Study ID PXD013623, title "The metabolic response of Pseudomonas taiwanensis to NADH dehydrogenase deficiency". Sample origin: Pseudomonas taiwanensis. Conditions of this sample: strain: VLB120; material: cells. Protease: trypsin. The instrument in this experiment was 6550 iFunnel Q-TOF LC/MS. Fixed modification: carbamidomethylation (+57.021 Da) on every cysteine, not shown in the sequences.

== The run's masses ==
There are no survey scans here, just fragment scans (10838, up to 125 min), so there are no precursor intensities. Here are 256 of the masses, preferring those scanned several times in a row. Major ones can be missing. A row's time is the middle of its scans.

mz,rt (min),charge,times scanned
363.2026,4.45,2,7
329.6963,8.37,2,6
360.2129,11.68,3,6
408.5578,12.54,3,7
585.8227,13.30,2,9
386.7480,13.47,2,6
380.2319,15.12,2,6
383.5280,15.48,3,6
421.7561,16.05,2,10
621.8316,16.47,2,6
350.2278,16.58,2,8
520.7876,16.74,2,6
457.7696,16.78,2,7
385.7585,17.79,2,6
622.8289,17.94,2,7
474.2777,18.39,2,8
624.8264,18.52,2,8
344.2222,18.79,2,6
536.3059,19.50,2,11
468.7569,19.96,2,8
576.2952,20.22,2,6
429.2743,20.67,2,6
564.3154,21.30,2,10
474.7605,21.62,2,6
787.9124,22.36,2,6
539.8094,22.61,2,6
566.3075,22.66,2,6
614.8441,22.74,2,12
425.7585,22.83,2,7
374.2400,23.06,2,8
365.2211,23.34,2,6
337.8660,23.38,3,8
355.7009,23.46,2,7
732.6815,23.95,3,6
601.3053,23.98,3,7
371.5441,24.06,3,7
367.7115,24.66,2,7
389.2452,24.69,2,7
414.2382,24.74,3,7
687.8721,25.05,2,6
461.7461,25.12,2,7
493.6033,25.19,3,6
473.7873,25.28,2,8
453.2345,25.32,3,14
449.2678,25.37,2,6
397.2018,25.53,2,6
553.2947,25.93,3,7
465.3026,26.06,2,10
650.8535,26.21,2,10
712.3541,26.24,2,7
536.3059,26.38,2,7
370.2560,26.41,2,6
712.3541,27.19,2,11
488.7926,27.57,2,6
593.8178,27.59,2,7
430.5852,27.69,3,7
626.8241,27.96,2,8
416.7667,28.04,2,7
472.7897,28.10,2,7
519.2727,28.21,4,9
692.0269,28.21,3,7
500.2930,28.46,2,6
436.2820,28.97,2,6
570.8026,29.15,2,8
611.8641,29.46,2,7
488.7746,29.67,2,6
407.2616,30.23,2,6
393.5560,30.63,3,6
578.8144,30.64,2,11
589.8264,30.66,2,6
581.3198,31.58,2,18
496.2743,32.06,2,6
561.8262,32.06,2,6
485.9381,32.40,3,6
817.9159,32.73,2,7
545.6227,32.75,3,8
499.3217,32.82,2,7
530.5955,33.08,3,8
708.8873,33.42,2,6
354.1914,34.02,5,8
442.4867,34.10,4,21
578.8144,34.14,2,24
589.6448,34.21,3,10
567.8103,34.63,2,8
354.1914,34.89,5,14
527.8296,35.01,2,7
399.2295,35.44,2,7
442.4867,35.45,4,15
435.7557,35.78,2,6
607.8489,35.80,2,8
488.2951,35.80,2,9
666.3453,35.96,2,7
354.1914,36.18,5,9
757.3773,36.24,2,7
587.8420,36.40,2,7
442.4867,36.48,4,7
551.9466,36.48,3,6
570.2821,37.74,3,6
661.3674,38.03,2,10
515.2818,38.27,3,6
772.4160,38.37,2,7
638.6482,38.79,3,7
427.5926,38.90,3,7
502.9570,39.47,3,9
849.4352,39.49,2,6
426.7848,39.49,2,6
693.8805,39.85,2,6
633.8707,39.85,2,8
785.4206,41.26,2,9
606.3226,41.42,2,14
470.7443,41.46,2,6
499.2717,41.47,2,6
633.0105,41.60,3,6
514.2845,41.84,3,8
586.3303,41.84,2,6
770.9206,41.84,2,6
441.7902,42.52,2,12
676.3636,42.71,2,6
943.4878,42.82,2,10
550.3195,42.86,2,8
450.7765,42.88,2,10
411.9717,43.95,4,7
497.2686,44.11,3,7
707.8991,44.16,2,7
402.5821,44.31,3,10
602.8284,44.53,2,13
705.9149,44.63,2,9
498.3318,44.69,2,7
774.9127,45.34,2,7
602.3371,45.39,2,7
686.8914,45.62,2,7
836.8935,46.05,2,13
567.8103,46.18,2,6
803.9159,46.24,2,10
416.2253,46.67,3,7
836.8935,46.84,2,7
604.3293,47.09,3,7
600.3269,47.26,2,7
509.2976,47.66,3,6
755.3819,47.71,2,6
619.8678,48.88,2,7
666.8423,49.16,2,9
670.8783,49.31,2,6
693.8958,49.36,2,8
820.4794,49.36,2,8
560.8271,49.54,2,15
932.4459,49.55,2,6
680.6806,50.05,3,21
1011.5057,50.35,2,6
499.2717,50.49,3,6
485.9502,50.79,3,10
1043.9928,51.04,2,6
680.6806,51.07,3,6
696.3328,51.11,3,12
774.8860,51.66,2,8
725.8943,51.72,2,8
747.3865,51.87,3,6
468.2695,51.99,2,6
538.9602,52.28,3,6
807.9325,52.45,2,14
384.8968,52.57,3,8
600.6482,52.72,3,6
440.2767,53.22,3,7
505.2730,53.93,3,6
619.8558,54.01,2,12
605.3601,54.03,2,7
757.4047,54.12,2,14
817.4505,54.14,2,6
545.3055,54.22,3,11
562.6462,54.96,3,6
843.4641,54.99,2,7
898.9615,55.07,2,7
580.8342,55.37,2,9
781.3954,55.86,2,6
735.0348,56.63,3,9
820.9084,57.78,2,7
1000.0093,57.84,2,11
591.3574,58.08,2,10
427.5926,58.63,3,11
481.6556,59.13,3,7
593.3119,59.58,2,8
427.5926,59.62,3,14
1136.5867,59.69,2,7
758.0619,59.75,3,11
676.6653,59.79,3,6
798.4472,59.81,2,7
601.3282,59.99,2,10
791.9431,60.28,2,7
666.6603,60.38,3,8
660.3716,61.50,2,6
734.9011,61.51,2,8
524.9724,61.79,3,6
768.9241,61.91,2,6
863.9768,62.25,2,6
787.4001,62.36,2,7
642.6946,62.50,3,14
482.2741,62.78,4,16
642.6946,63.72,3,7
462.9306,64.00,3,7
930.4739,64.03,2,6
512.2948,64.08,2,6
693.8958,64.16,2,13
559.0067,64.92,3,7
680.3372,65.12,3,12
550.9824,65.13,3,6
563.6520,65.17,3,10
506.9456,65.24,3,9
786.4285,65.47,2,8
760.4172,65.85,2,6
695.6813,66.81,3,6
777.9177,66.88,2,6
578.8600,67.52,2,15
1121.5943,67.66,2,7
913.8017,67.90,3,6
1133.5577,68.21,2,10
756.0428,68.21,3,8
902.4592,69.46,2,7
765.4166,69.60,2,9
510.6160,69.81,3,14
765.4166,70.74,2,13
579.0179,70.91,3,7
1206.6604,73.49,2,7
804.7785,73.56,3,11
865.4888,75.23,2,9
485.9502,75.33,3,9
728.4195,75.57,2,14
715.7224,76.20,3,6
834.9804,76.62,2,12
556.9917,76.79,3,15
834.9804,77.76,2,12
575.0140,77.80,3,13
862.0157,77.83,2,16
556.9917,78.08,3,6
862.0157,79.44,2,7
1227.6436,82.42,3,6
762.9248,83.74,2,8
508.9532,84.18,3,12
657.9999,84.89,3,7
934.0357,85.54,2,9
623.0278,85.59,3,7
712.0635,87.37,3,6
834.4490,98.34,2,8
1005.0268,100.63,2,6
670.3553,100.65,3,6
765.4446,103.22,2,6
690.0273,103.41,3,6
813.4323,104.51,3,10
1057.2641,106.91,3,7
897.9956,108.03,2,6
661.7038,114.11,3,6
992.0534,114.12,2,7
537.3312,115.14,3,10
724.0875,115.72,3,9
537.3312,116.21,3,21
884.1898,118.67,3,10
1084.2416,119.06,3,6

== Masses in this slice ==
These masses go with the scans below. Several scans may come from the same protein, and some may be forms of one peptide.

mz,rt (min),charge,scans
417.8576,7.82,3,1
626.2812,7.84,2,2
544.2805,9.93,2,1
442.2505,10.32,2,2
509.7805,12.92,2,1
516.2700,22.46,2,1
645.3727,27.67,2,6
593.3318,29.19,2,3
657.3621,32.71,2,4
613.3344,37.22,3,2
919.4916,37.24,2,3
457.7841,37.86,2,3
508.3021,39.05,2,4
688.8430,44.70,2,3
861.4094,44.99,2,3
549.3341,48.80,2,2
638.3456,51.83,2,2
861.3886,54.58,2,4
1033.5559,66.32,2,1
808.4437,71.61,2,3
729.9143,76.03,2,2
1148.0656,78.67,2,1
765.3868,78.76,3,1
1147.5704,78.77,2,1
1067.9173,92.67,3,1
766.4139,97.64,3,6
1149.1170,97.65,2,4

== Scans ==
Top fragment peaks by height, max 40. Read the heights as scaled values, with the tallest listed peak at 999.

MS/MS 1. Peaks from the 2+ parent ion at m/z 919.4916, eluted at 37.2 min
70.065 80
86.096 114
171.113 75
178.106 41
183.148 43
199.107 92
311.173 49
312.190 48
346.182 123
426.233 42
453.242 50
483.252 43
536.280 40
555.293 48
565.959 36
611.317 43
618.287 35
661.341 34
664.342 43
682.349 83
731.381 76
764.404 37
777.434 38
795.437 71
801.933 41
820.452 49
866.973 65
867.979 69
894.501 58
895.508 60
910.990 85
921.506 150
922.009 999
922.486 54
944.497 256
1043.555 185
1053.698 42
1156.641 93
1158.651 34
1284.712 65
Assignments: 346.182 y4; 731.381 y9; 944.497 y12 +GGV; 1043.555 y13 +V; 1156.641 y14 +I; 1284.712 y16 +GA; 820.452 y21^2; 199.107 b2 +TP; 312.190 b3 +I; 426.233 b5 +GG; 483.252 b6 +G; 611.317 b8 +AG; 682.349 b9 +A; 795.437 b10 +I; 894.501 b11 +V; 536.280 b7-H2O; 664.342 b9-H2O; 777.434 b10-H2O; 171.113 a2; 910.990 parent-NH3^2; 453.242 int. PIGGGA; 70.065 P immonium; 86.096 L/I immonium; 895.508 b11 isotope
Peptide call: TPIGGGAGAIVGGVAGSAVGGGR
P(correct): 99%

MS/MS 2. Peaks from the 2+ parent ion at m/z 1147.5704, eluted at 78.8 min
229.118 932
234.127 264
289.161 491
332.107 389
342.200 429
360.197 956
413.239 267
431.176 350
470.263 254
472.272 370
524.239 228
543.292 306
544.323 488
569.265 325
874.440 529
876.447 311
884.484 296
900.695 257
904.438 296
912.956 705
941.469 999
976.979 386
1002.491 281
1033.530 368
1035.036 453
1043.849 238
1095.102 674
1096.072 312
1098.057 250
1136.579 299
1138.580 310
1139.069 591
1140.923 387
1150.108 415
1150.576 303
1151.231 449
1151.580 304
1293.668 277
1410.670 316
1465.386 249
Assignments: 289.161 y2 +NR; 360.197 y3 +A; 544.323 y5 +AL; 874.440 y8 +NTD; 1002.491 y9 +Q; 1410.670 y12 +NFF; 912.956 y16^2; 941.469 y17^2 +G; 976.979 y18^2 +A; 1033.530 y19^2 +I; 1098.057 y20^2 +E; 229.118 b2 +VE; 342.200 b3 +I; 413.239 b4 +A; 470.263 b5 +G; 884.484 b9; 904.438 y16-NH3^2; 1138.580 parent-H2O^2; 1139.069 parent-NH3^2
Peptide call: VEIAGPGFLNFFQNTDALANR
P(correct): 99%

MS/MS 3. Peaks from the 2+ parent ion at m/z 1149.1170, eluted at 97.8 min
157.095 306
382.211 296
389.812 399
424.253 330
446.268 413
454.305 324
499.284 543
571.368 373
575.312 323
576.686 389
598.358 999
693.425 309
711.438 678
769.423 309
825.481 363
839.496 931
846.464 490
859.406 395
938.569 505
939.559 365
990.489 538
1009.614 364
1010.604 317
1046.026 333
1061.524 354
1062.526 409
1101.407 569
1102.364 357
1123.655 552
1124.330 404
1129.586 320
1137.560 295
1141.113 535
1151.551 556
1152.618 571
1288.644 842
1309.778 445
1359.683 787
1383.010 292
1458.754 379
Assignments: 446.268 y4; 575.312 y5 +E; 990.489 y10; 1061.524 y11 +A; 1288.644 y14 +GGL; 1359.683 y15 +A; 1458.754 y16 +V; 499.284 b6; 598.358 b7 +V; 711.438 b8 +I; 839.496 b10 +GA; 938.569 b11 +V; 1009.614 b12 +A; 1123.655 b14 +GG; 693.425 b8-H2O; 1062.526 y11 isotope
Peptide call: GSIVAAVIGAVAGGLAGSAAEEGLTR
P(correct): 90%

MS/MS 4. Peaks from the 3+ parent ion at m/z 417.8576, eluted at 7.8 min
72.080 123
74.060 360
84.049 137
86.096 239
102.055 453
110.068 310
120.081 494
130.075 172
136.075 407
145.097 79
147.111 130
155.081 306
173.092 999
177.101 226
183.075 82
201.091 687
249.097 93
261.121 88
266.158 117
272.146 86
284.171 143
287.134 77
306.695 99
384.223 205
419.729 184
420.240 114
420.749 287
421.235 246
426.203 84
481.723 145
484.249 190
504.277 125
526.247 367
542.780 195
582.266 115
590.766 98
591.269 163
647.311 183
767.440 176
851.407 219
Assignments: 147.111 y1 +K; 74.060 y1^2; 284.171 y2 +H; 484.249 y4 +AE; 647.311 y5 +Y; 851.407 y7 +GF; 426.203 y7^2; 526.247 y9^2 +AE; 590.766 y10^2 +E; 266.158 y2-H2O; 481.723 y8-H2O^2; 183.075 b2-H2O; 173.092 a2; 102.055 E immonium; 120.081 F immonium; 136.075 Y immonium
Peptide call: AEAEGFYAEHK
P(correct): 99%

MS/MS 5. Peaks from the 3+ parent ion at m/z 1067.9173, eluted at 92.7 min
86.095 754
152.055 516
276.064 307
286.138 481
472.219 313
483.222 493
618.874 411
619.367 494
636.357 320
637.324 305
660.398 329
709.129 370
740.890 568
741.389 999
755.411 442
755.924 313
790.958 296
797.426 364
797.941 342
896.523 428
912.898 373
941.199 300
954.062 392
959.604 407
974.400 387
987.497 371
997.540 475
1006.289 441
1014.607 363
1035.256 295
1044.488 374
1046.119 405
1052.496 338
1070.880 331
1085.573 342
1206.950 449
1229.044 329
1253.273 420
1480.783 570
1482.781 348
Assignments: 997.540 y9; 1480.783 y14; 740.890 y14^2; 797.426 y15^2 +L; 896.523 b8; 472.219 y4-NH3; 86.095 L/I immonium; 741.389 y14^2 isotope
Peptide call: QLIQQALTQLVTDGVLPEGLSPAIQVENAR
P(correct): 60%

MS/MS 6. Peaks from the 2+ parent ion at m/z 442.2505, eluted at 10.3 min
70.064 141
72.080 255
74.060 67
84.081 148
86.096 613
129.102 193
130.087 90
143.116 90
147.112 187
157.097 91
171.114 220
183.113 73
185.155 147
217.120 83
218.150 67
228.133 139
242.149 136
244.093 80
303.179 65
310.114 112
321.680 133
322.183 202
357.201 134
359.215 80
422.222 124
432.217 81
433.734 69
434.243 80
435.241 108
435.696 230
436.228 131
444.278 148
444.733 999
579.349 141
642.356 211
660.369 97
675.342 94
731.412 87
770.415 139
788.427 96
Assignments: 303.179 y2 +QR; 432.217 y3 +E; 642.356 y5 +PL; 321.680 y5^2; 357.201 y6^2 +A; 770.415 y7 +G; 171.114 b2 +LG; 242.149 b3 +A; 143.116 a2; 433.734 parent-NH3^2; 70.064 P immonium; 86.096 L/I immonium
Peptide call: LGAPLEQR
P(correct): 99%

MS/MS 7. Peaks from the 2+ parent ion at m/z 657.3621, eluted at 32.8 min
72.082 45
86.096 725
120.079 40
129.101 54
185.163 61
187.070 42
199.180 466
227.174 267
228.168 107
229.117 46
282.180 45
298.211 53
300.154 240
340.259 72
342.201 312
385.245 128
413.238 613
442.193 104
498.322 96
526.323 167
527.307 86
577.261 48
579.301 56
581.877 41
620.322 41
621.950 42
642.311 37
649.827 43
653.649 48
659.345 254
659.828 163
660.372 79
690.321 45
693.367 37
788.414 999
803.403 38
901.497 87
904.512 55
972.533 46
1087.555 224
Assignments: 620.322 y6; 788.414 y8 +PA; 901.497 y9 +L; 972.533 y10 +A; 1087.555 y11 +D; 227.174 b2 +LI; 342.201 b3 +D; 413.238 b4 +A; 526.323 b5 +L; 129.101 y1-H2O; 199.180 a2; 385.245 a4; 187.070 int. DA; 229.117 int. ID; 282.180 int. ALP; 300.154 int. IDA; 442.193 int. PASAD; 86.096 L/I immonium
Peptide call: LIDALPASADISK
P(correct): 90%

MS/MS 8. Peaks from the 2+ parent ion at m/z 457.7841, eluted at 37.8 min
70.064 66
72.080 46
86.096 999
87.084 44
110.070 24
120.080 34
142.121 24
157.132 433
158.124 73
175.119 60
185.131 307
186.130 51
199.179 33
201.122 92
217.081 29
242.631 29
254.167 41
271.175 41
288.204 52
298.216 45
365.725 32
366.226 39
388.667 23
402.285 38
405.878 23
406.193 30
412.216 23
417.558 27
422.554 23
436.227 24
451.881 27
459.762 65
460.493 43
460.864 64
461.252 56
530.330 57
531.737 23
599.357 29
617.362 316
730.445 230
Assignments: 175.119 y1 +R; 288.204 y2 +I; 530.330 y4 +EI; 617.362 y5 +S; 730.445 y6 +I; 365.725 y6^2; 185.131 b2 +AL; 298.216 b3 +I; 271.175 y2-NH3; 599.357 y5-H2O; 157.132 a2; 201.122 int. IS; 217.081 int. SE; 86.096 L/I immonium
Peptide call: ALISEIIR
P(correct): 99%

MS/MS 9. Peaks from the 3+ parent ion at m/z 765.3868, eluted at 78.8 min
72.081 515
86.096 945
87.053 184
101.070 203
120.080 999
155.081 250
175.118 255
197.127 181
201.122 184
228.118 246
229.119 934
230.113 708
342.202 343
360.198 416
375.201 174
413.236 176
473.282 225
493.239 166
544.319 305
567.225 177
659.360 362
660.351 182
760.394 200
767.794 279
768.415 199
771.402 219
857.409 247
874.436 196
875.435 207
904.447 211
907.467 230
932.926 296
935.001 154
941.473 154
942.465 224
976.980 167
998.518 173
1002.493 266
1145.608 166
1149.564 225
The same neutral mass as scan 2, in a different charge state and at about the same time. The peaks in common include scan 2's b3, b4, y3, y5, y8, y9, y17^2 and y18^2.
Assignments: 175.118 y1 +R; 360.198 y3 +AN; 473.282 y4 +L; 544.319 y5 +A; 760.394 y7 +TD; 874.436 y8 +N; 1002.493 y9 +Q; 1149.564 y10 +F; 941.473 y17^2; 976.980 y18^2 +A; 229.119 b2 +VE; 342.202 b3 +I; 413.236 b4 +A; 771.402 b8; 998.518 b10 +LN; 1145.608 b11 +F; 857.409 y8-NH3; 493.239 y9-NH3^2; 904.447 y16-NH3^2; 201.122 a2; 155.081 int. GP; 375.201 int. FLN; 72.081 V immonium; 86.096 L/I immonium; 101.070 Q immonium; 120.080 F immonium; 875.435 y8 isotope
Peptide call: VEIAGPGFLNFFQNTDALANR
P(correct): 99%

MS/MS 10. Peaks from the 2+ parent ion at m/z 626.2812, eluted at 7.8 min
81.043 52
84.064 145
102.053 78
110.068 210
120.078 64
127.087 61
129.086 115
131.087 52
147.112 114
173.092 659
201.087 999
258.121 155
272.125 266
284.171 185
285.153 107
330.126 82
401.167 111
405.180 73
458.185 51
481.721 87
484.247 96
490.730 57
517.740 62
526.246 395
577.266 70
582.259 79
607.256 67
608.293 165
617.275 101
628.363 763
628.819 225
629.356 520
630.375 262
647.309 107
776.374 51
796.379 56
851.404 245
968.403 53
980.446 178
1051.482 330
The same neutral mass as scan 4, in a different charge state and at about the same time. The peaks in common include that scan's y1, y2, y4, y5, y7 and y9^2.
Assignments: 147.112 y1 +K; 284.171 y2 +H; 484.247 y4 +AE; 647.309 y5 +Y; 851.404 y7 +GF; 980.446 y8 +E; 490.730 y8^2; 1051.482 y9 +A; 526.246 y9^2; 201.087 b2 +AE; 272.125 b3 +A; 401.167 b4 +E; 458.185 b5 +G; 968.403 b9; 776.374 y6-H2O; 481.721 y8-H2O^2; 517.740 y9-NH3^2; 582.259 y10-NH3^2; 173.092 a2; 617.275 parent-H2O^2; 120.078 F immonium
Peptide call: AEAEGFYAEHK
P(correct): 99%

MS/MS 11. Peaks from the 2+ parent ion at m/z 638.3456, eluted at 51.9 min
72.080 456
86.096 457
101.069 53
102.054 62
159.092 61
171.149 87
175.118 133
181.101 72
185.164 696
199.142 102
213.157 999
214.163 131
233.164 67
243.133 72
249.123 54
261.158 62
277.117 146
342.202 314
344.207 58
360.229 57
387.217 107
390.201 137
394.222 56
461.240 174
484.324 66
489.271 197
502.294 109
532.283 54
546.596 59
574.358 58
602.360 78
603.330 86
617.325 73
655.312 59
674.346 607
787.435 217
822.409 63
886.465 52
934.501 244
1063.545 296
Assignments: 175.118 y1 +R; 502.294 y4 +DVI; 617.325 y5 +D; 674.346 y6 +G; 787.435 y7 +L; 394.222 y7^2; 934.501 y8 +F; 1063.545 y9 +E; 532.283 y9^2; 213.157 b2 +VL; 342.202 b3 +E; 489.271 b4 +F; 602.360 b5 +L; 185.164 a2; 574.358 a5; 233.164 int. FL-CO; 243.133 int. LE; 249.123 int. EF-CO; 261.158 int. FL; 277.117 int. EF; 390.201 int. LEF; 72.080 V immonium; 86.096 L/I immonium; 102.054 E immonium
Peptide call: VLEFLGDDVIR
P(correct): 99%

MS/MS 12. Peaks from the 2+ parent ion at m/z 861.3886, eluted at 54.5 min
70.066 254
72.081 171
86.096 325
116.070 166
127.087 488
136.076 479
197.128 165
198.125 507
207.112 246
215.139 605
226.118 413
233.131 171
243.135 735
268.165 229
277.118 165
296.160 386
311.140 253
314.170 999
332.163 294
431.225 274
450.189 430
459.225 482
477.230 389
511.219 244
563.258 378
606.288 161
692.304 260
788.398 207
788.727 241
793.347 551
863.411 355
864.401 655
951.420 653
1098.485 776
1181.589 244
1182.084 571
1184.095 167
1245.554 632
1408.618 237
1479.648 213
Assignments: 563.258 y4; 692.304 y5 +E; 793.347 y6 +T; 864.401 y7 +A; 951.420 y8 +S; 1098.485 y9 +F; 1245.554 y10 +F; 1408.618 y11 +Y; 1479.648 y12 +A; 243.135 b2 +EI; 314.170 b3 +A; 477.230 b4 +Y; 296.160 b3-H2O; 459.225 b4-H2O; 606.288 b5-H2O; 215.139 a2; 311.140 int. YF; 86.096 L/I immonium; 136.076 Y immonium
Peptide call: EIAYFFSATELCDR
P(correct): 99%

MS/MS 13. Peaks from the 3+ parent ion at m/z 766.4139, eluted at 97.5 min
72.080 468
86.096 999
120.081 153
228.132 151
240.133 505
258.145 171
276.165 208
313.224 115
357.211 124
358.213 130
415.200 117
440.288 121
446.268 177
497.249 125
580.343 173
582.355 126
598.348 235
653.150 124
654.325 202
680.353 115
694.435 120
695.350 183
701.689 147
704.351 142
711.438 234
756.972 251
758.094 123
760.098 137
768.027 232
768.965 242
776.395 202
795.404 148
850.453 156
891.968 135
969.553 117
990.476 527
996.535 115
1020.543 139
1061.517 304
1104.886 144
The same neutral mass as scan 3, at another charge and at about the same time. Recurring here: scan 3's b7, b8, y4, y10 and y11.
Assignments: 276.165 y2 +TR; 446.268 y4 +GL; 704.351 y6 +EE; 990.476 y10; 1061.517 y11 +A; 680.353 y15^2; 850.453 y19^2; 1020.543 y23^2; 258.145 b3 +GSI; 357.211 b4 +V; 598.348 b7 +AAV; 711.438 b8 +I; 415.200 y8-NH3^2; 240.133 b3-H2O; 580.343 b7-H2O; 228.132 int. GAV; 72.080 V immonium; 86.096 L/I immonium
Peptide call: GSIVAAVIGAVAGGLAGSAAEEGLTR
P(correct): 90%

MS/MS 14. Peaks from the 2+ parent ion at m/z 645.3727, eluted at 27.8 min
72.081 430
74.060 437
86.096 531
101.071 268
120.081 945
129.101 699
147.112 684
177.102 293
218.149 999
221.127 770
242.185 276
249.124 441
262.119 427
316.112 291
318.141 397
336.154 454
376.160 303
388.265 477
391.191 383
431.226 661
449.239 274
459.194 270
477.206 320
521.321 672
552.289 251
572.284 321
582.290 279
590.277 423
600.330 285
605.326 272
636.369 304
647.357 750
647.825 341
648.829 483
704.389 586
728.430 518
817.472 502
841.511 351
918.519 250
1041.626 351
Assignments: 147.112 y1 +K; 218.149 y2 +A; 600.330 y6; 728.430 y7 +K; 841.511 y8 +I; 1041.626 y10 +SI; 521.321 y10^2; 249.124 b2 +TF; 336.154 b3 +S; 449.239 b4 +I; 129.101 y1-H2O; 318.141 b3-H2O; 431.226 b4-H2O; 74.060 a1; 221.127 a2; 636.369 parent-H2O^2; 242.185 int. IK; 72.081 V immonium; 86.096 L/I immonium; 120.081 F immonium
Peptide call: TFSIIKPDAVAK
P(correct): 99%

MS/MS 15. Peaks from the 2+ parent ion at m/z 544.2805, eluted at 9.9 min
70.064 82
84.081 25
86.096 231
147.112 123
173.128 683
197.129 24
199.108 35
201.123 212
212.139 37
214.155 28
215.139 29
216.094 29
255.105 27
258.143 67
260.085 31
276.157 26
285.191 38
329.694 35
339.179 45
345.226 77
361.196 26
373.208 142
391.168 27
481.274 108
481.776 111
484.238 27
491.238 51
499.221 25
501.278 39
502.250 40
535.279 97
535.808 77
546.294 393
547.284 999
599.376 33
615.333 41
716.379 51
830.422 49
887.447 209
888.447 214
Assignments: 147.112 y1 +K; 276.157 y2 +E; 373.208 y3 +P; 502.250 y4 +E; 615.333 y5 +I; 716.379 y6 +T; 830.422 y7 +N; 887.447 y8 +G; 201.123 b2 +SL; 258.143 b3 +G; 484.238 y4-H2O; 173.128 a2; 535.279 parent-H2O^2; 197.129 int. TI-H2O; 215.139 int. TI; 70.064 P immonium; 84.081 K-NH3 immonium; 86.096 L/I immonium; 888.447 y8 isotope
Peptide call: SLGNTIEPEK
P(correct): 99%

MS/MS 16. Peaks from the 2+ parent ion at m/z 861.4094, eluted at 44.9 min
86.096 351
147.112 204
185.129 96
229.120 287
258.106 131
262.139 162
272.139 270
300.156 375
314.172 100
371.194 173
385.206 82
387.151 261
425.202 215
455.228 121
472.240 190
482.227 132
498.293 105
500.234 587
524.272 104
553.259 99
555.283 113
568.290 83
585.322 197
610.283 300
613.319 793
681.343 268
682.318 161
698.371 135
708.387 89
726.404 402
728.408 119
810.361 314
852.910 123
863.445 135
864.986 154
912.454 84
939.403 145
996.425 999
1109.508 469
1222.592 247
Assignments: 147.112 y1 +K; 262.139 y2 +D; 425.202 y3 +Y; 553.259 y4 +Q; 610.283 y5 +G; 810.361 y7 +EA; 939.403 y8 +E; 996.425 y9 +G; 1109.508 y10 +L; 1222.592 y11 +L; 229.120 b2 +LD; 300.156 b3 +A; 371.194 b4 +A; 500.234 b5 +E; 613.319 b6 +L; 726.404 b7 +L; 482.227 b5-H2O; 708.387 b7-H2O; 472.240 a5; 585.322 a6; 258.106 int. DAA; 314.172 int. AEL; 385.206 int. AAEL; 387.151 int. DAAE; 86.096 L/I immonium
Peptide call: LDAAELLGEEAGQYDK
P(correct): 99%

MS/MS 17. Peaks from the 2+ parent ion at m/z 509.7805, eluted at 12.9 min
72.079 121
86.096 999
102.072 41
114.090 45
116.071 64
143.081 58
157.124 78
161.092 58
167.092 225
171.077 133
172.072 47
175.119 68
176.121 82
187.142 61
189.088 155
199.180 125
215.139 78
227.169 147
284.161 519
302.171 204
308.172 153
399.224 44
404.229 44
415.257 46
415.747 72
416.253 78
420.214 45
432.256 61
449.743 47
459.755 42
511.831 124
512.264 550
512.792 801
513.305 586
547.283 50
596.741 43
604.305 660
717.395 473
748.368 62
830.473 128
Assignments: 175.119 y1 +R; 432.256 y4 +SVA; 547.283 y5 +D; 604.305 y6 +G; 717.395 y7 +I; 830.473 y8 +I; 189.088 b2 +ST; 302.171 b3 +I; 415.257 b4 +I; 171.077 b2-H2O; 284.161 b3-H2O; 161.092 a2; 187.142 int. TI-CO; 215.139 int. TI; 399.224 int. IIGD; 72.079 V immonium; 86.096 L/I immonium
Peptide call: STIIGDSVAR
P(correct): 99%

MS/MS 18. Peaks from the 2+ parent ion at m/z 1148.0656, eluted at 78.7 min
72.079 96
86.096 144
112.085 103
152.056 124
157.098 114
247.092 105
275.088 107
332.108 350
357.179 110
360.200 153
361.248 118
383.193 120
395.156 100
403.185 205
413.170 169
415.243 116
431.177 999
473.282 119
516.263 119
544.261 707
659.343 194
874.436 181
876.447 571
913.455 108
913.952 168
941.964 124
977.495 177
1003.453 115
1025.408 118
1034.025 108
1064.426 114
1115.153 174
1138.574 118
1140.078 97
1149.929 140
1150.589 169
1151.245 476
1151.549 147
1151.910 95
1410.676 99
Assignments: 360.200 y3 +ANR; 473.282 y4 +L; 659.343 y6 +DA; 874.436 y8 +NT; 913.455 y16^2; 941.964 y17^2 +G; 977.495 y18^2 +A; 1034.025 y19^2 +I; 72.079 V immonium; 86.096 L/I immonium; 913.952 y16^2 isotope
Peptide call: VEIAGPGFLN(deam)FFQNTDALANR
P(correct): 30%
Runners-up: VEIAGPGFLNFFQ(deam)NTDALANR - 5%
The site of the modification is ambiguous.

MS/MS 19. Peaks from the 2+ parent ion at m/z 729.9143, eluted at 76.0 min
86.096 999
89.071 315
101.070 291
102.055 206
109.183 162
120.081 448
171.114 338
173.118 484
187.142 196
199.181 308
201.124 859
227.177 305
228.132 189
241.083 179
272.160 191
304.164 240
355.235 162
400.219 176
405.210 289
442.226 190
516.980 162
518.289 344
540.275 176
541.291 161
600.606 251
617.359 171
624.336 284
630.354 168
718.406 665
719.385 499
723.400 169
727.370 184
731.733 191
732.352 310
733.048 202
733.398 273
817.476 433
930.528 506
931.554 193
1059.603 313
Assignments: 304.164 y2 +ER; 405.210 y3 +T; 518.289 y4 +L; 617.359 y5 +V; 718.406 y6 +T; 817.476 y7 +V; 1059.603 y9 +EL; 201.124 b2 +SL; 272.160 b3 +A; 400.219 b4 +Q; 624.336 b6-H2O; 723.400 b7-H2O; 442.226 int. LAQE; 86.096 L/I immonium; 101.070 Q immonium; 102.055 E immonium
Peptide call: SLAQELVTVLTER
P(correct): 90%

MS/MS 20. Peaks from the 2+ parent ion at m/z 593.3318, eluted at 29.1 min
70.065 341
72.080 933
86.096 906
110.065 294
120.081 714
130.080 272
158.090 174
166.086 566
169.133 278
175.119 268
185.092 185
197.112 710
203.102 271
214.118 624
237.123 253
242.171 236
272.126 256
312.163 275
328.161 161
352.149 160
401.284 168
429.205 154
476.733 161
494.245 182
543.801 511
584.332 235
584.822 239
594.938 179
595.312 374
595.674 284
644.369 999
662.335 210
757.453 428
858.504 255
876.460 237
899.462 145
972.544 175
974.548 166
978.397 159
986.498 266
Assignments: 175.119 y1 +R; 401.284 y3 +IL; 644.369 y6 +GAD; 757.453 y7 +L; 858.504 y8 +T; 972.544 y9 +N; 543.801 y10^2 +N; 214.118 b2 +VN; 328.161 b3 +N; 429.205 b4 +T; 158.090 y1-NH3; 584.332 parent-H2O^2; 584.822 parent-NH3^2; 72.080 V immonium; 86.096 L/I immonium
Peptide call: VNNTLGADILR
P(correct): 99%

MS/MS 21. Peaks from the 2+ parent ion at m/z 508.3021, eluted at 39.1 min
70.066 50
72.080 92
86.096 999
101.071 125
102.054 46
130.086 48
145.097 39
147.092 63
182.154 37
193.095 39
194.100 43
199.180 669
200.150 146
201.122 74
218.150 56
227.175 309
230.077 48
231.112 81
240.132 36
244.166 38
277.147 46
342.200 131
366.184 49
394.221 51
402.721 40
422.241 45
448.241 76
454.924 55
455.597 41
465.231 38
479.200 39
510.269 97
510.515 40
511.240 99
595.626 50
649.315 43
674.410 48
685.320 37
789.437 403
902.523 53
Assignments: 218.150 y2 +AK; 448.241 y4 +TE; 674.410 y6 +LL; 789.437 y7 +D; 902.523 y8 +I; 227.175 b2 +LI; 342.200 b3 +D; 130.086 y1-NH3; 201.122 y2-NH3; 199.180 a2; 86.096 L/I immonium; 102.054 E immonium
Peptide call: LIDLLTEAK
P(correct): 99%

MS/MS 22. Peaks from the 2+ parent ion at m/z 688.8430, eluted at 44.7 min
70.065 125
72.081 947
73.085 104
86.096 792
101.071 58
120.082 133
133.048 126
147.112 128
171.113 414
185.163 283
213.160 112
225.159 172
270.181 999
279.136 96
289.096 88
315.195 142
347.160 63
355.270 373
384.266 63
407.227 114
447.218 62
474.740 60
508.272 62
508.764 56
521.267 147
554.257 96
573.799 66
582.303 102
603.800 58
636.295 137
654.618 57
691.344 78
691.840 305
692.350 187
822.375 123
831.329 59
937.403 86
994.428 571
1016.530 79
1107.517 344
Assignments: 147.112 y1 +K; 407.227 y3 +PY; 521.267 y4 +N; 636.295 y5 +D; 822.375 y6 +W; 937.403 y7 +D; 994.428 y8 +G; 1107.517 y9 +L; 554.257 y9^2; 603.800 y10^2 +V; 171.113 b2 +LG; 270.181 b3 +V; 185.163 int. VL-CO; 213.160 int. VL; 70.065 P immonium; 72.081 V immonium; 86.096 L/I immonium; 73.085 V immonium isotope
Peptide call: LGVLGDWDNPYK
P(correct): 99%

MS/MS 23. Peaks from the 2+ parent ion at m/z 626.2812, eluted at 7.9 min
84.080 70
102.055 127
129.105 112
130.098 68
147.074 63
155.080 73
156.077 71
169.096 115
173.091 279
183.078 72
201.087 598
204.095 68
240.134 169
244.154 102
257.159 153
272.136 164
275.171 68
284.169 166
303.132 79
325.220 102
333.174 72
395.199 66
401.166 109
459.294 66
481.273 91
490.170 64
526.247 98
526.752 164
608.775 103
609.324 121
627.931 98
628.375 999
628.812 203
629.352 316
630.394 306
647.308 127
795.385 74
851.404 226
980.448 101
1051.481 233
Same precursor as scan 10 and at about the same time. Recurring here: that scan's b2, b4, y2, y5, y7, y8, y9 and y9^2.
Assignments: 284.169 y2 +HK; 647.308 y5 +YAE; 851.404 y7 +GF; 980.448 y8 +E; 1051.481 y9 +A; 526.247 y9^2; 201.087 b2 +AE; 401.166 b4 +AE; 395.199 y3-H2O; 183.078 b2-H2O; 173.091 a2; 84.080 K-NH3 immonium; 102.055 E immonium
Peptide call: AEAEGFYAEHK
P(correct): 99%

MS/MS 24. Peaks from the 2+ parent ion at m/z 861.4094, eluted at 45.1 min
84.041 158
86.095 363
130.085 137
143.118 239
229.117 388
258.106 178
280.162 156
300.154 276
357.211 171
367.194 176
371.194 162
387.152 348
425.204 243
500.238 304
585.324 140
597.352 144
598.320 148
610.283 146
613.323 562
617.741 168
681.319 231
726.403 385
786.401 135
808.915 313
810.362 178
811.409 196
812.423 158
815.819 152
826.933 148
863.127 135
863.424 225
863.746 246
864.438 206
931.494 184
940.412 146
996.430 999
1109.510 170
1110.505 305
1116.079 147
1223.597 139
Same precursor as scan 16 and at about the same time. The peaks in common include that scan's b5, b6, b7, y3, y5, y7, y9 and y10.
Assignments: 425.204 y3 +YDK; 610.283 y5 +GQ; 681.319 y6 +A; 810.362 y7 +E; 996.430 y9 +GE; 1109.510 y10 +L; 229.117 b2 +LD; 300.154 b3 +A; 371.194 b4 +A; 500.238 b5 +E; 613.323 b6 +L; 726.403 b7 +L; 130.085 y1-NH3; 585.324 a6; 258.106 int. DAA; 387.152 int. DAAE; 86.095 L/I immonium
Peptide call: LDAAELLGEEAGQYDK
P(correct): 99%

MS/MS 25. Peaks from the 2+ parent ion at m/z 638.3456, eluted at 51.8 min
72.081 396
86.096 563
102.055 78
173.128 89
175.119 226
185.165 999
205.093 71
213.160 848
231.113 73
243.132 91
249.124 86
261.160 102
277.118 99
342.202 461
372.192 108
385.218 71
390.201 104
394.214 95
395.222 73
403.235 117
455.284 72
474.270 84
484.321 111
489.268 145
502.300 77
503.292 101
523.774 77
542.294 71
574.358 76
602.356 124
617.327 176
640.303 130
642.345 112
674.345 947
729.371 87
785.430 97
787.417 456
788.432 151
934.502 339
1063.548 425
Same precursor as scan 11 and at about the same time. Recurring here: that scan's y1, y4, y5, y6, y7, y7^2, y8 and y9.
Assignments: 175.119 y1 +R; 502.300 y4 +DVI; 617.327 y5 +D; 674.345 y6 +G; 787.417 y7 +L; 394.214 y7^2; 934.502 y8 +F; 1063.548 y9 +E; 213.160 b2 +VL; 342.202 b3 +E; 489.268 b4 +F; 602.356 b5 +L; 385.218 y7-H2O^2; 185.165 a2; 574.358 a5; 243.132 int. LE; 249.124 int. EF-CO; 261.160 int. FL; 277.118 int. EF; 372.192 int. LEF-H2O; 390.201 int. LEF; 72.081 V immonium; 86.096 L/I immonium; 102.055 E immonium
Peptide call: VLEFLGDDVIR
P(correct): 99%

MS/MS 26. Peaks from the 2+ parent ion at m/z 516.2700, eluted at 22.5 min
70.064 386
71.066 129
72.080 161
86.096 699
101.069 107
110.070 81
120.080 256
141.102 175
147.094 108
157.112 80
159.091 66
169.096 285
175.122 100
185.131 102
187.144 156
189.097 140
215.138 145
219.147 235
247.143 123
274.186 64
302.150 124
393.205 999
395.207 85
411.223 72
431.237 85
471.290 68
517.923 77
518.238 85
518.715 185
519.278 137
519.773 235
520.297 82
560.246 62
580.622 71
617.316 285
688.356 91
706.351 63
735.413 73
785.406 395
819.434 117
Assignments: 175.122 y1 +R; 431.237 y4 +GQA; 617.316 y5 +W; 688.356 y6 +A; 785.406 y7 +P; 393.205 y7^2; 247.143 b2 +FV; 219.147 a2; 141.102 int. PA-CO; 169.096 int. PA; 70.064 P immonium; 72.080 V immonium; 120.080 F immonium; 159.091 W immonium
Peptide call: FVPAWGQAR
P(correct): 90%

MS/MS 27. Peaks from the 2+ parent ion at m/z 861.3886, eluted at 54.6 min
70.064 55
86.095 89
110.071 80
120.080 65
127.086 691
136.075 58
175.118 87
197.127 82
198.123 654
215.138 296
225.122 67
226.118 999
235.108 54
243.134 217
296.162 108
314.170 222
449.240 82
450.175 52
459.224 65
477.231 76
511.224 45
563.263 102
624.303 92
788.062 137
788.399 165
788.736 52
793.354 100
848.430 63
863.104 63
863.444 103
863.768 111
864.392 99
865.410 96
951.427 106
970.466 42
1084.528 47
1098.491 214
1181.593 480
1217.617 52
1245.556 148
Same precursor as scan 12 and at about the same time. Shared peaks include scan 12's b3, b4, y4, y6, y7, y8, y9 and y10.
Assignments: 175.118 y1 +R; 450.175 y3 +CD; 563.263 y4 +L; 793.354 y6 +TE; 864.392 y7 +A; 951.427 y8 +S; 1098.491 y9 +F; 1245.556 y10 +F; 243.134 b2 +EI; 314.170 b3 +A; 477.231 b4 +Y; 624.303 b5 +F; 225.122 b2-H2O; 296.162 b3-H2O; 459.224 b4-H2O; 215.138 a2; 449.240 a4; 86.095 L/I immonium; 120.080 F immonium; 136.075 Y immonium
Peptide call: EIAYFFSATELCDR
P(correct): 99%

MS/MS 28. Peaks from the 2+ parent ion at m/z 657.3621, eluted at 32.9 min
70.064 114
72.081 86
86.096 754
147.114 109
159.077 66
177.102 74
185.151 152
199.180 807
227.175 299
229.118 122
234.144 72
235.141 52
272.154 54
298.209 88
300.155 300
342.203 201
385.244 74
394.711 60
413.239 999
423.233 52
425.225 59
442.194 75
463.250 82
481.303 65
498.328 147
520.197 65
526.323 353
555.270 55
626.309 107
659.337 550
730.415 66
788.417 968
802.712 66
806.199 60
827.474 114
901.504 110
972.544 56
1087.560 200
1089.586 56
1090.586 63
Same precursor as scan 7 and at about the same time. The peaks in common include that scan's b2, b3, b4, b5, y8, y9, y10 and y11.
Assignments: 147.114 y1 +K; 234.144 y2 +S; 788.417 y8; 394.711 y8^2; 901.504 y9 +L; 972.544 y10 +A; 1087.560 y11 +D; 227.175 b2 +LI; 342.203 b3 +D; 413.239 b4 +A; 526.323 b5 +L; 199.180 a2; 385.244 a4; 498.328 a5; 159.077 int. AS; 229.118 int. ID; 300.155 int. IDA; 442.194 int. PASAD; 70.064 P immonium; 86.096 L/I immonium
Peptide call: LIDALPASADISK
P(correct): 99%

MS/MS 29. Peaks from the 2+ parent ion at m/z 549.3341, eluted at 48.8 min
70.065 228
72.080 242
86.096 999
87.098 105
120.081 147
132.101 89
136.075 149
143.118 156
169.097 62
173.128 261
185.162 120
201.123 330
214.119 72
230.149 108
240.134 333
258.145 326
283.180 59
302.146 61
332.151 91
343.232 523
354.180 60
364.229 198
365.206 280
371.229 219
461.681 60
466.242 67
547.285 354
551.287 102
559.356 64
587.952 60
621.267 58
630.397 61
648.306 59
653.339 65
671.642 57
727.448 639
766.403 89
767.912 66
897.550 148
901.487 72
Assignments: 559.356 y5; 630.397 y6 +A; 727.448 y7 +P; 364.229 y7^2; 897.550 y9 +GL; 201.123 b2 +LS; 258.145 b3 +G; 371.229 b4 +L; 240.134 b3-H2O; 173.128 a2; 230.149 a3; 343.232 a4; 169.097 int. PA; 70.065 P immonium; 86.096 L/I immonium; 87.098 L/I immonium isotope
Peptide call: LSGLPALLSAR
P(correct): 99%

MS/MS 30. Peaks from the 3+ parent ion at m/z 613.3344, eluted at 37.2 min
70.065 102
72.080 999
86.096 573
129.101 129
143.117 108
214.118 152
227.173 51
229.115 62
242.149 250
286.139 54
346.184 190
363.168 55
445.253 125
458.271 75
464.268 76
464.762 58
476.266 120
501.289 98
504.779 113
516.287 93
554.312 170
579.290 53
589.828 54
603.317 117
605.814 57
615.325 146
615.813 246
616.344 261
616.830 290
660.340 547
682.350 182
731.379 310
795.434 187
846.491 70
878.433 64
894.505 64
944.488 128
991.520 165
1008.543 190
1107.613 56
Same neutral mass as scan 1, in a different charge state and at about the same time. Shared peaks include that scan's b9, b10, b11, y4, y9 and y12.
Assignments: 346.184 y4; 445.253 y5 +V; 516.287 y6 +A; 603.317 y7 +S; 660.340 y8 +G; 731.379 y9 +A; 944.488 y12 +GGV; 682.350 b9; 795.434 b10 +I; 894.505 b11 +V; 1008.543 b13 +GG; 1107.613 b14 +V; 214.118 int. VGG; 242.149 int. GAI; 70.065 P immonium; 72.080 V immonium; 86.096 L/I immonium
Peptide call: TPIGGGAGAIVGGVAGSAVGGGR
P(correct): 90%

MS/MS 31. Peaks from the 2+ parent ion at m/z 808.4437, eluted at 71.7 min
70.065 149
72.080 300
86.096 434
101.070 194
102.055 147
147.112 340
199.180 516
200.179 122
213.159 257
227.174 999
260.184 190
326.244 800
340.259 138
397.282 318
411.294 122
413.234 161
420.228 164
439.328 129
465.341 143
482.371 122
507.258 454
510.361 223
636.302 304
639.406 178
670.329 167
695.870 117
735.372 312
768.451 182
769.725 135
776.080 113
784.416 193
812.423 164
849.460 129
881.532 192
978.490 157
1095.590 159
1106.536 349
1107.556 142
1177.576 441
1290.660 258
Assignments: 147.112 y1 +K; 420.228 y3 +CL; 507.258 y4 +S; 636.302 y5 +E; 735.372 y6 +V; 1106.536 y9 +EEL; 1177.576 y10 +A; 1290.660 y11 +L; 227.174 b2 +LL; 326.244 b3 +V; 439.328 b4 +L; 510.361 b5 +A; 639.406 b6 +E; 768.451 b7 +E; 881.532 b8 +L; 199.180 a2; 482.371 a5; 213.159 int. LV; 397.282 int. LVLA; 72.080 V immonium; 86.096 L/I immonium; 102.055 E immonium
Peptide call: LLVLAEELVESCLK
P(correct): 99%

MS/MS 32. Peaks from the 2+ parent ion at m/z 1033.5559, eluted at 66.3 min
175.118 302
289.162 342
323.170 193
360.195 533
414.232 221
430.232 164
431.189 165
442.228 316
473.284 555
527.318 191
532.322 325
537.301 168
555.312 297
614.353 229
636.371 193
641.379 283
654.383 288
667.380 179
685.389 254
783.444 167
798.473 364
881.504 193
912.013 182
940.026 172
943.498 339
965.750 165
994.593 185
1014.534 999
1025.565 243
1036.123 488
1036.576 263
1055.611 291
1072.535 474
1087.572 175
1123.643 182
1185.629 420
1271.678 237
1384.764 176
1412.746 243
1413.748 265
Assignments: 175.118 y1 +R; 289.162 y2 +N; 360.195 y3 +A; 473.284 y4 +L; 943.498 y9; 1072.535 y10 +E; 1185.629 y11 +L; 1412.746 y13 +QV; 442.228 b5; 555.312 b6 +I; 654.383 b7 +V; 881.504 b9 +QV; 994.593 b10 +L; 1123.643 b11 +E; 537.301 b6-H2O; 636.371 b7-H2O; 414.232 a5; 527.318 a6; 1413.748 y13 isotope
Peptide call: TSGPVIVQVLEGENAVLANR
P(correct): 99%

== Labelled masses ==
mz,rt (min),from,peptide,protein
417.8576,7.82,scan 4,AEAEGFYAEHK,ndk
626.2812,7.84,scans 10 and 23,AEAEGFYAEHK,ndk
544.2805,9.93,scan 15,SLGNTIEPEK,ileS
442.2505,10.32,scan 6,LGAPLEQR,NADP-dependent glyceraldehyde-3-phosphate dehydrogenase (A0A7L9GBV8)
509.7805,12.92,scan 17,STIIGDSVAR,argS
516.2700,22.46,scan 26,FVPAWGQAR,ileS
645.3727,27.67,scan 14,TFSIIKPDAVAK,ndk
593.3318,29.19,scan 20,VNNTLGADILR,ileS
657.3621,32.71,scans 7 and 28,LIDALPASADISK,argS
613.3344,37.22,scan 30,TPIGGGAGAIVGGVAGSAVGGGR,Glycine zipper 2TM domain-containing protein (A0A7L9GG39)
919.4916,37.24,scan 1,TPIGGGAGAIVGGVAGSAVGGGR,Glycine zipper 2TM domain-containing protein (A0A7L9GG39)
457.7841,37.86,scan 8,ALISEIIR,NADP-dependent glyceraldehyde-3-phosphate dehydrogenase (A0A7L9GBV8)
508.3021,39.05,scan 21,LIDLLTEAK,argS
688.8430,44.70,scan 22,LGVLGDWDNPYK,ileS
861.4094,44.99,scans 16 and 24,LDAAELLGEEAGQYDK,ileS
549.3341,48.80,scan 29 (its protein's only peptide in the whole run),LSGLPALLSAR,LTA synthase family protein (A0ABR6V747) (rests on one peptide)
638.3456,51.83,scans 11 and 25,VLEFLGDDVIR,argS
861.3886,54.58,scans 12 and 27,EIAYFFSATELCDR,ndk
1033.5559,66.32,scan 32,TSGPVIVQVLEGENAVLANR,ndk
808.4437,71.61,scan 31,LLVLAEELVESCLK,ileS
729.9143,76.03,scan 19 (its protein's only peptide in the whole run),SLAQELVTVLTER,FadR family transcriptional regulator (A0ABR6VEA0) (rests on one peptide)
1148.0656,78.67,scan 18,VEIAGPGFLN(deam)FFQNTDALANR (only a guess),"argS, if the peptide is right"
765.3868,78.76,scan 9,VEIAGPGFLNFFQNTDALANR,argS
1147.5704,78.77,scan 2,VEIAGPGFLNFFQNTDALANR,argS
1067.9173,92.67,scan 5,QLIQQALTQLVTDGVLPEGLSPAIQVENAR (uncertain),"argS, if the peptide is right"
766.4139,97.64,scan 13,GSIVAAVIGAVAGGLAGSAAEEGLTR,Glycine zipper 2TM domain-containing protein (A0A7L9GG39)
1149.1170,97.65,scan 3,GSIVAAVIGAVAGGLAGSAAEEGLTR,Glycine zipper 2TM domain-containing protein (A0A7L9GG39)

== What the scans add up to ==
- Scans 1, 3, 13 and 30: 2 peptides of Glycine zipper 2TM domain-containing protein (ICN73_00750, A0A7L9GG39). These scans cover residues 59-107 of its 154 residues.
- Scans 2, 7, 9, 11, 17, 21, 25 and 28: 5 peptides of Arginine--tRNA ligase (argS, A0ABR6V2W7). These scans cover residues 66-99, 140-160 and 392-400 of its 578 residues. Scans 5 and 18 may belong here too.
- Scans 4, 10, 12, 14, 23, 27 and 32: 4 peptides of Nucleoside diphosphate kinase (ndk, A0ABR6V4C0). These scans cover residues 6-17, 45-55, 68-87 and 128-141 of its 143 residues.
- Scans 6 and 8: 2 peptides of NADP-dependent glyceraldehyde-3-phosphate dehydrogenase (ICN73_18695, A0A7L9GBV8). These scans cover residues 21-28 and 519-526 of its 539 residues.
- Scans 15, 16, 20, 22, 24, 26 and 31: 6 peptides of Isoleucine--tRNA ligase (ileS, A0ABR6V7T1). These scans cover residues 141-152, 267-280, 446-454, 514-529 and 612-632 of its 943 residues.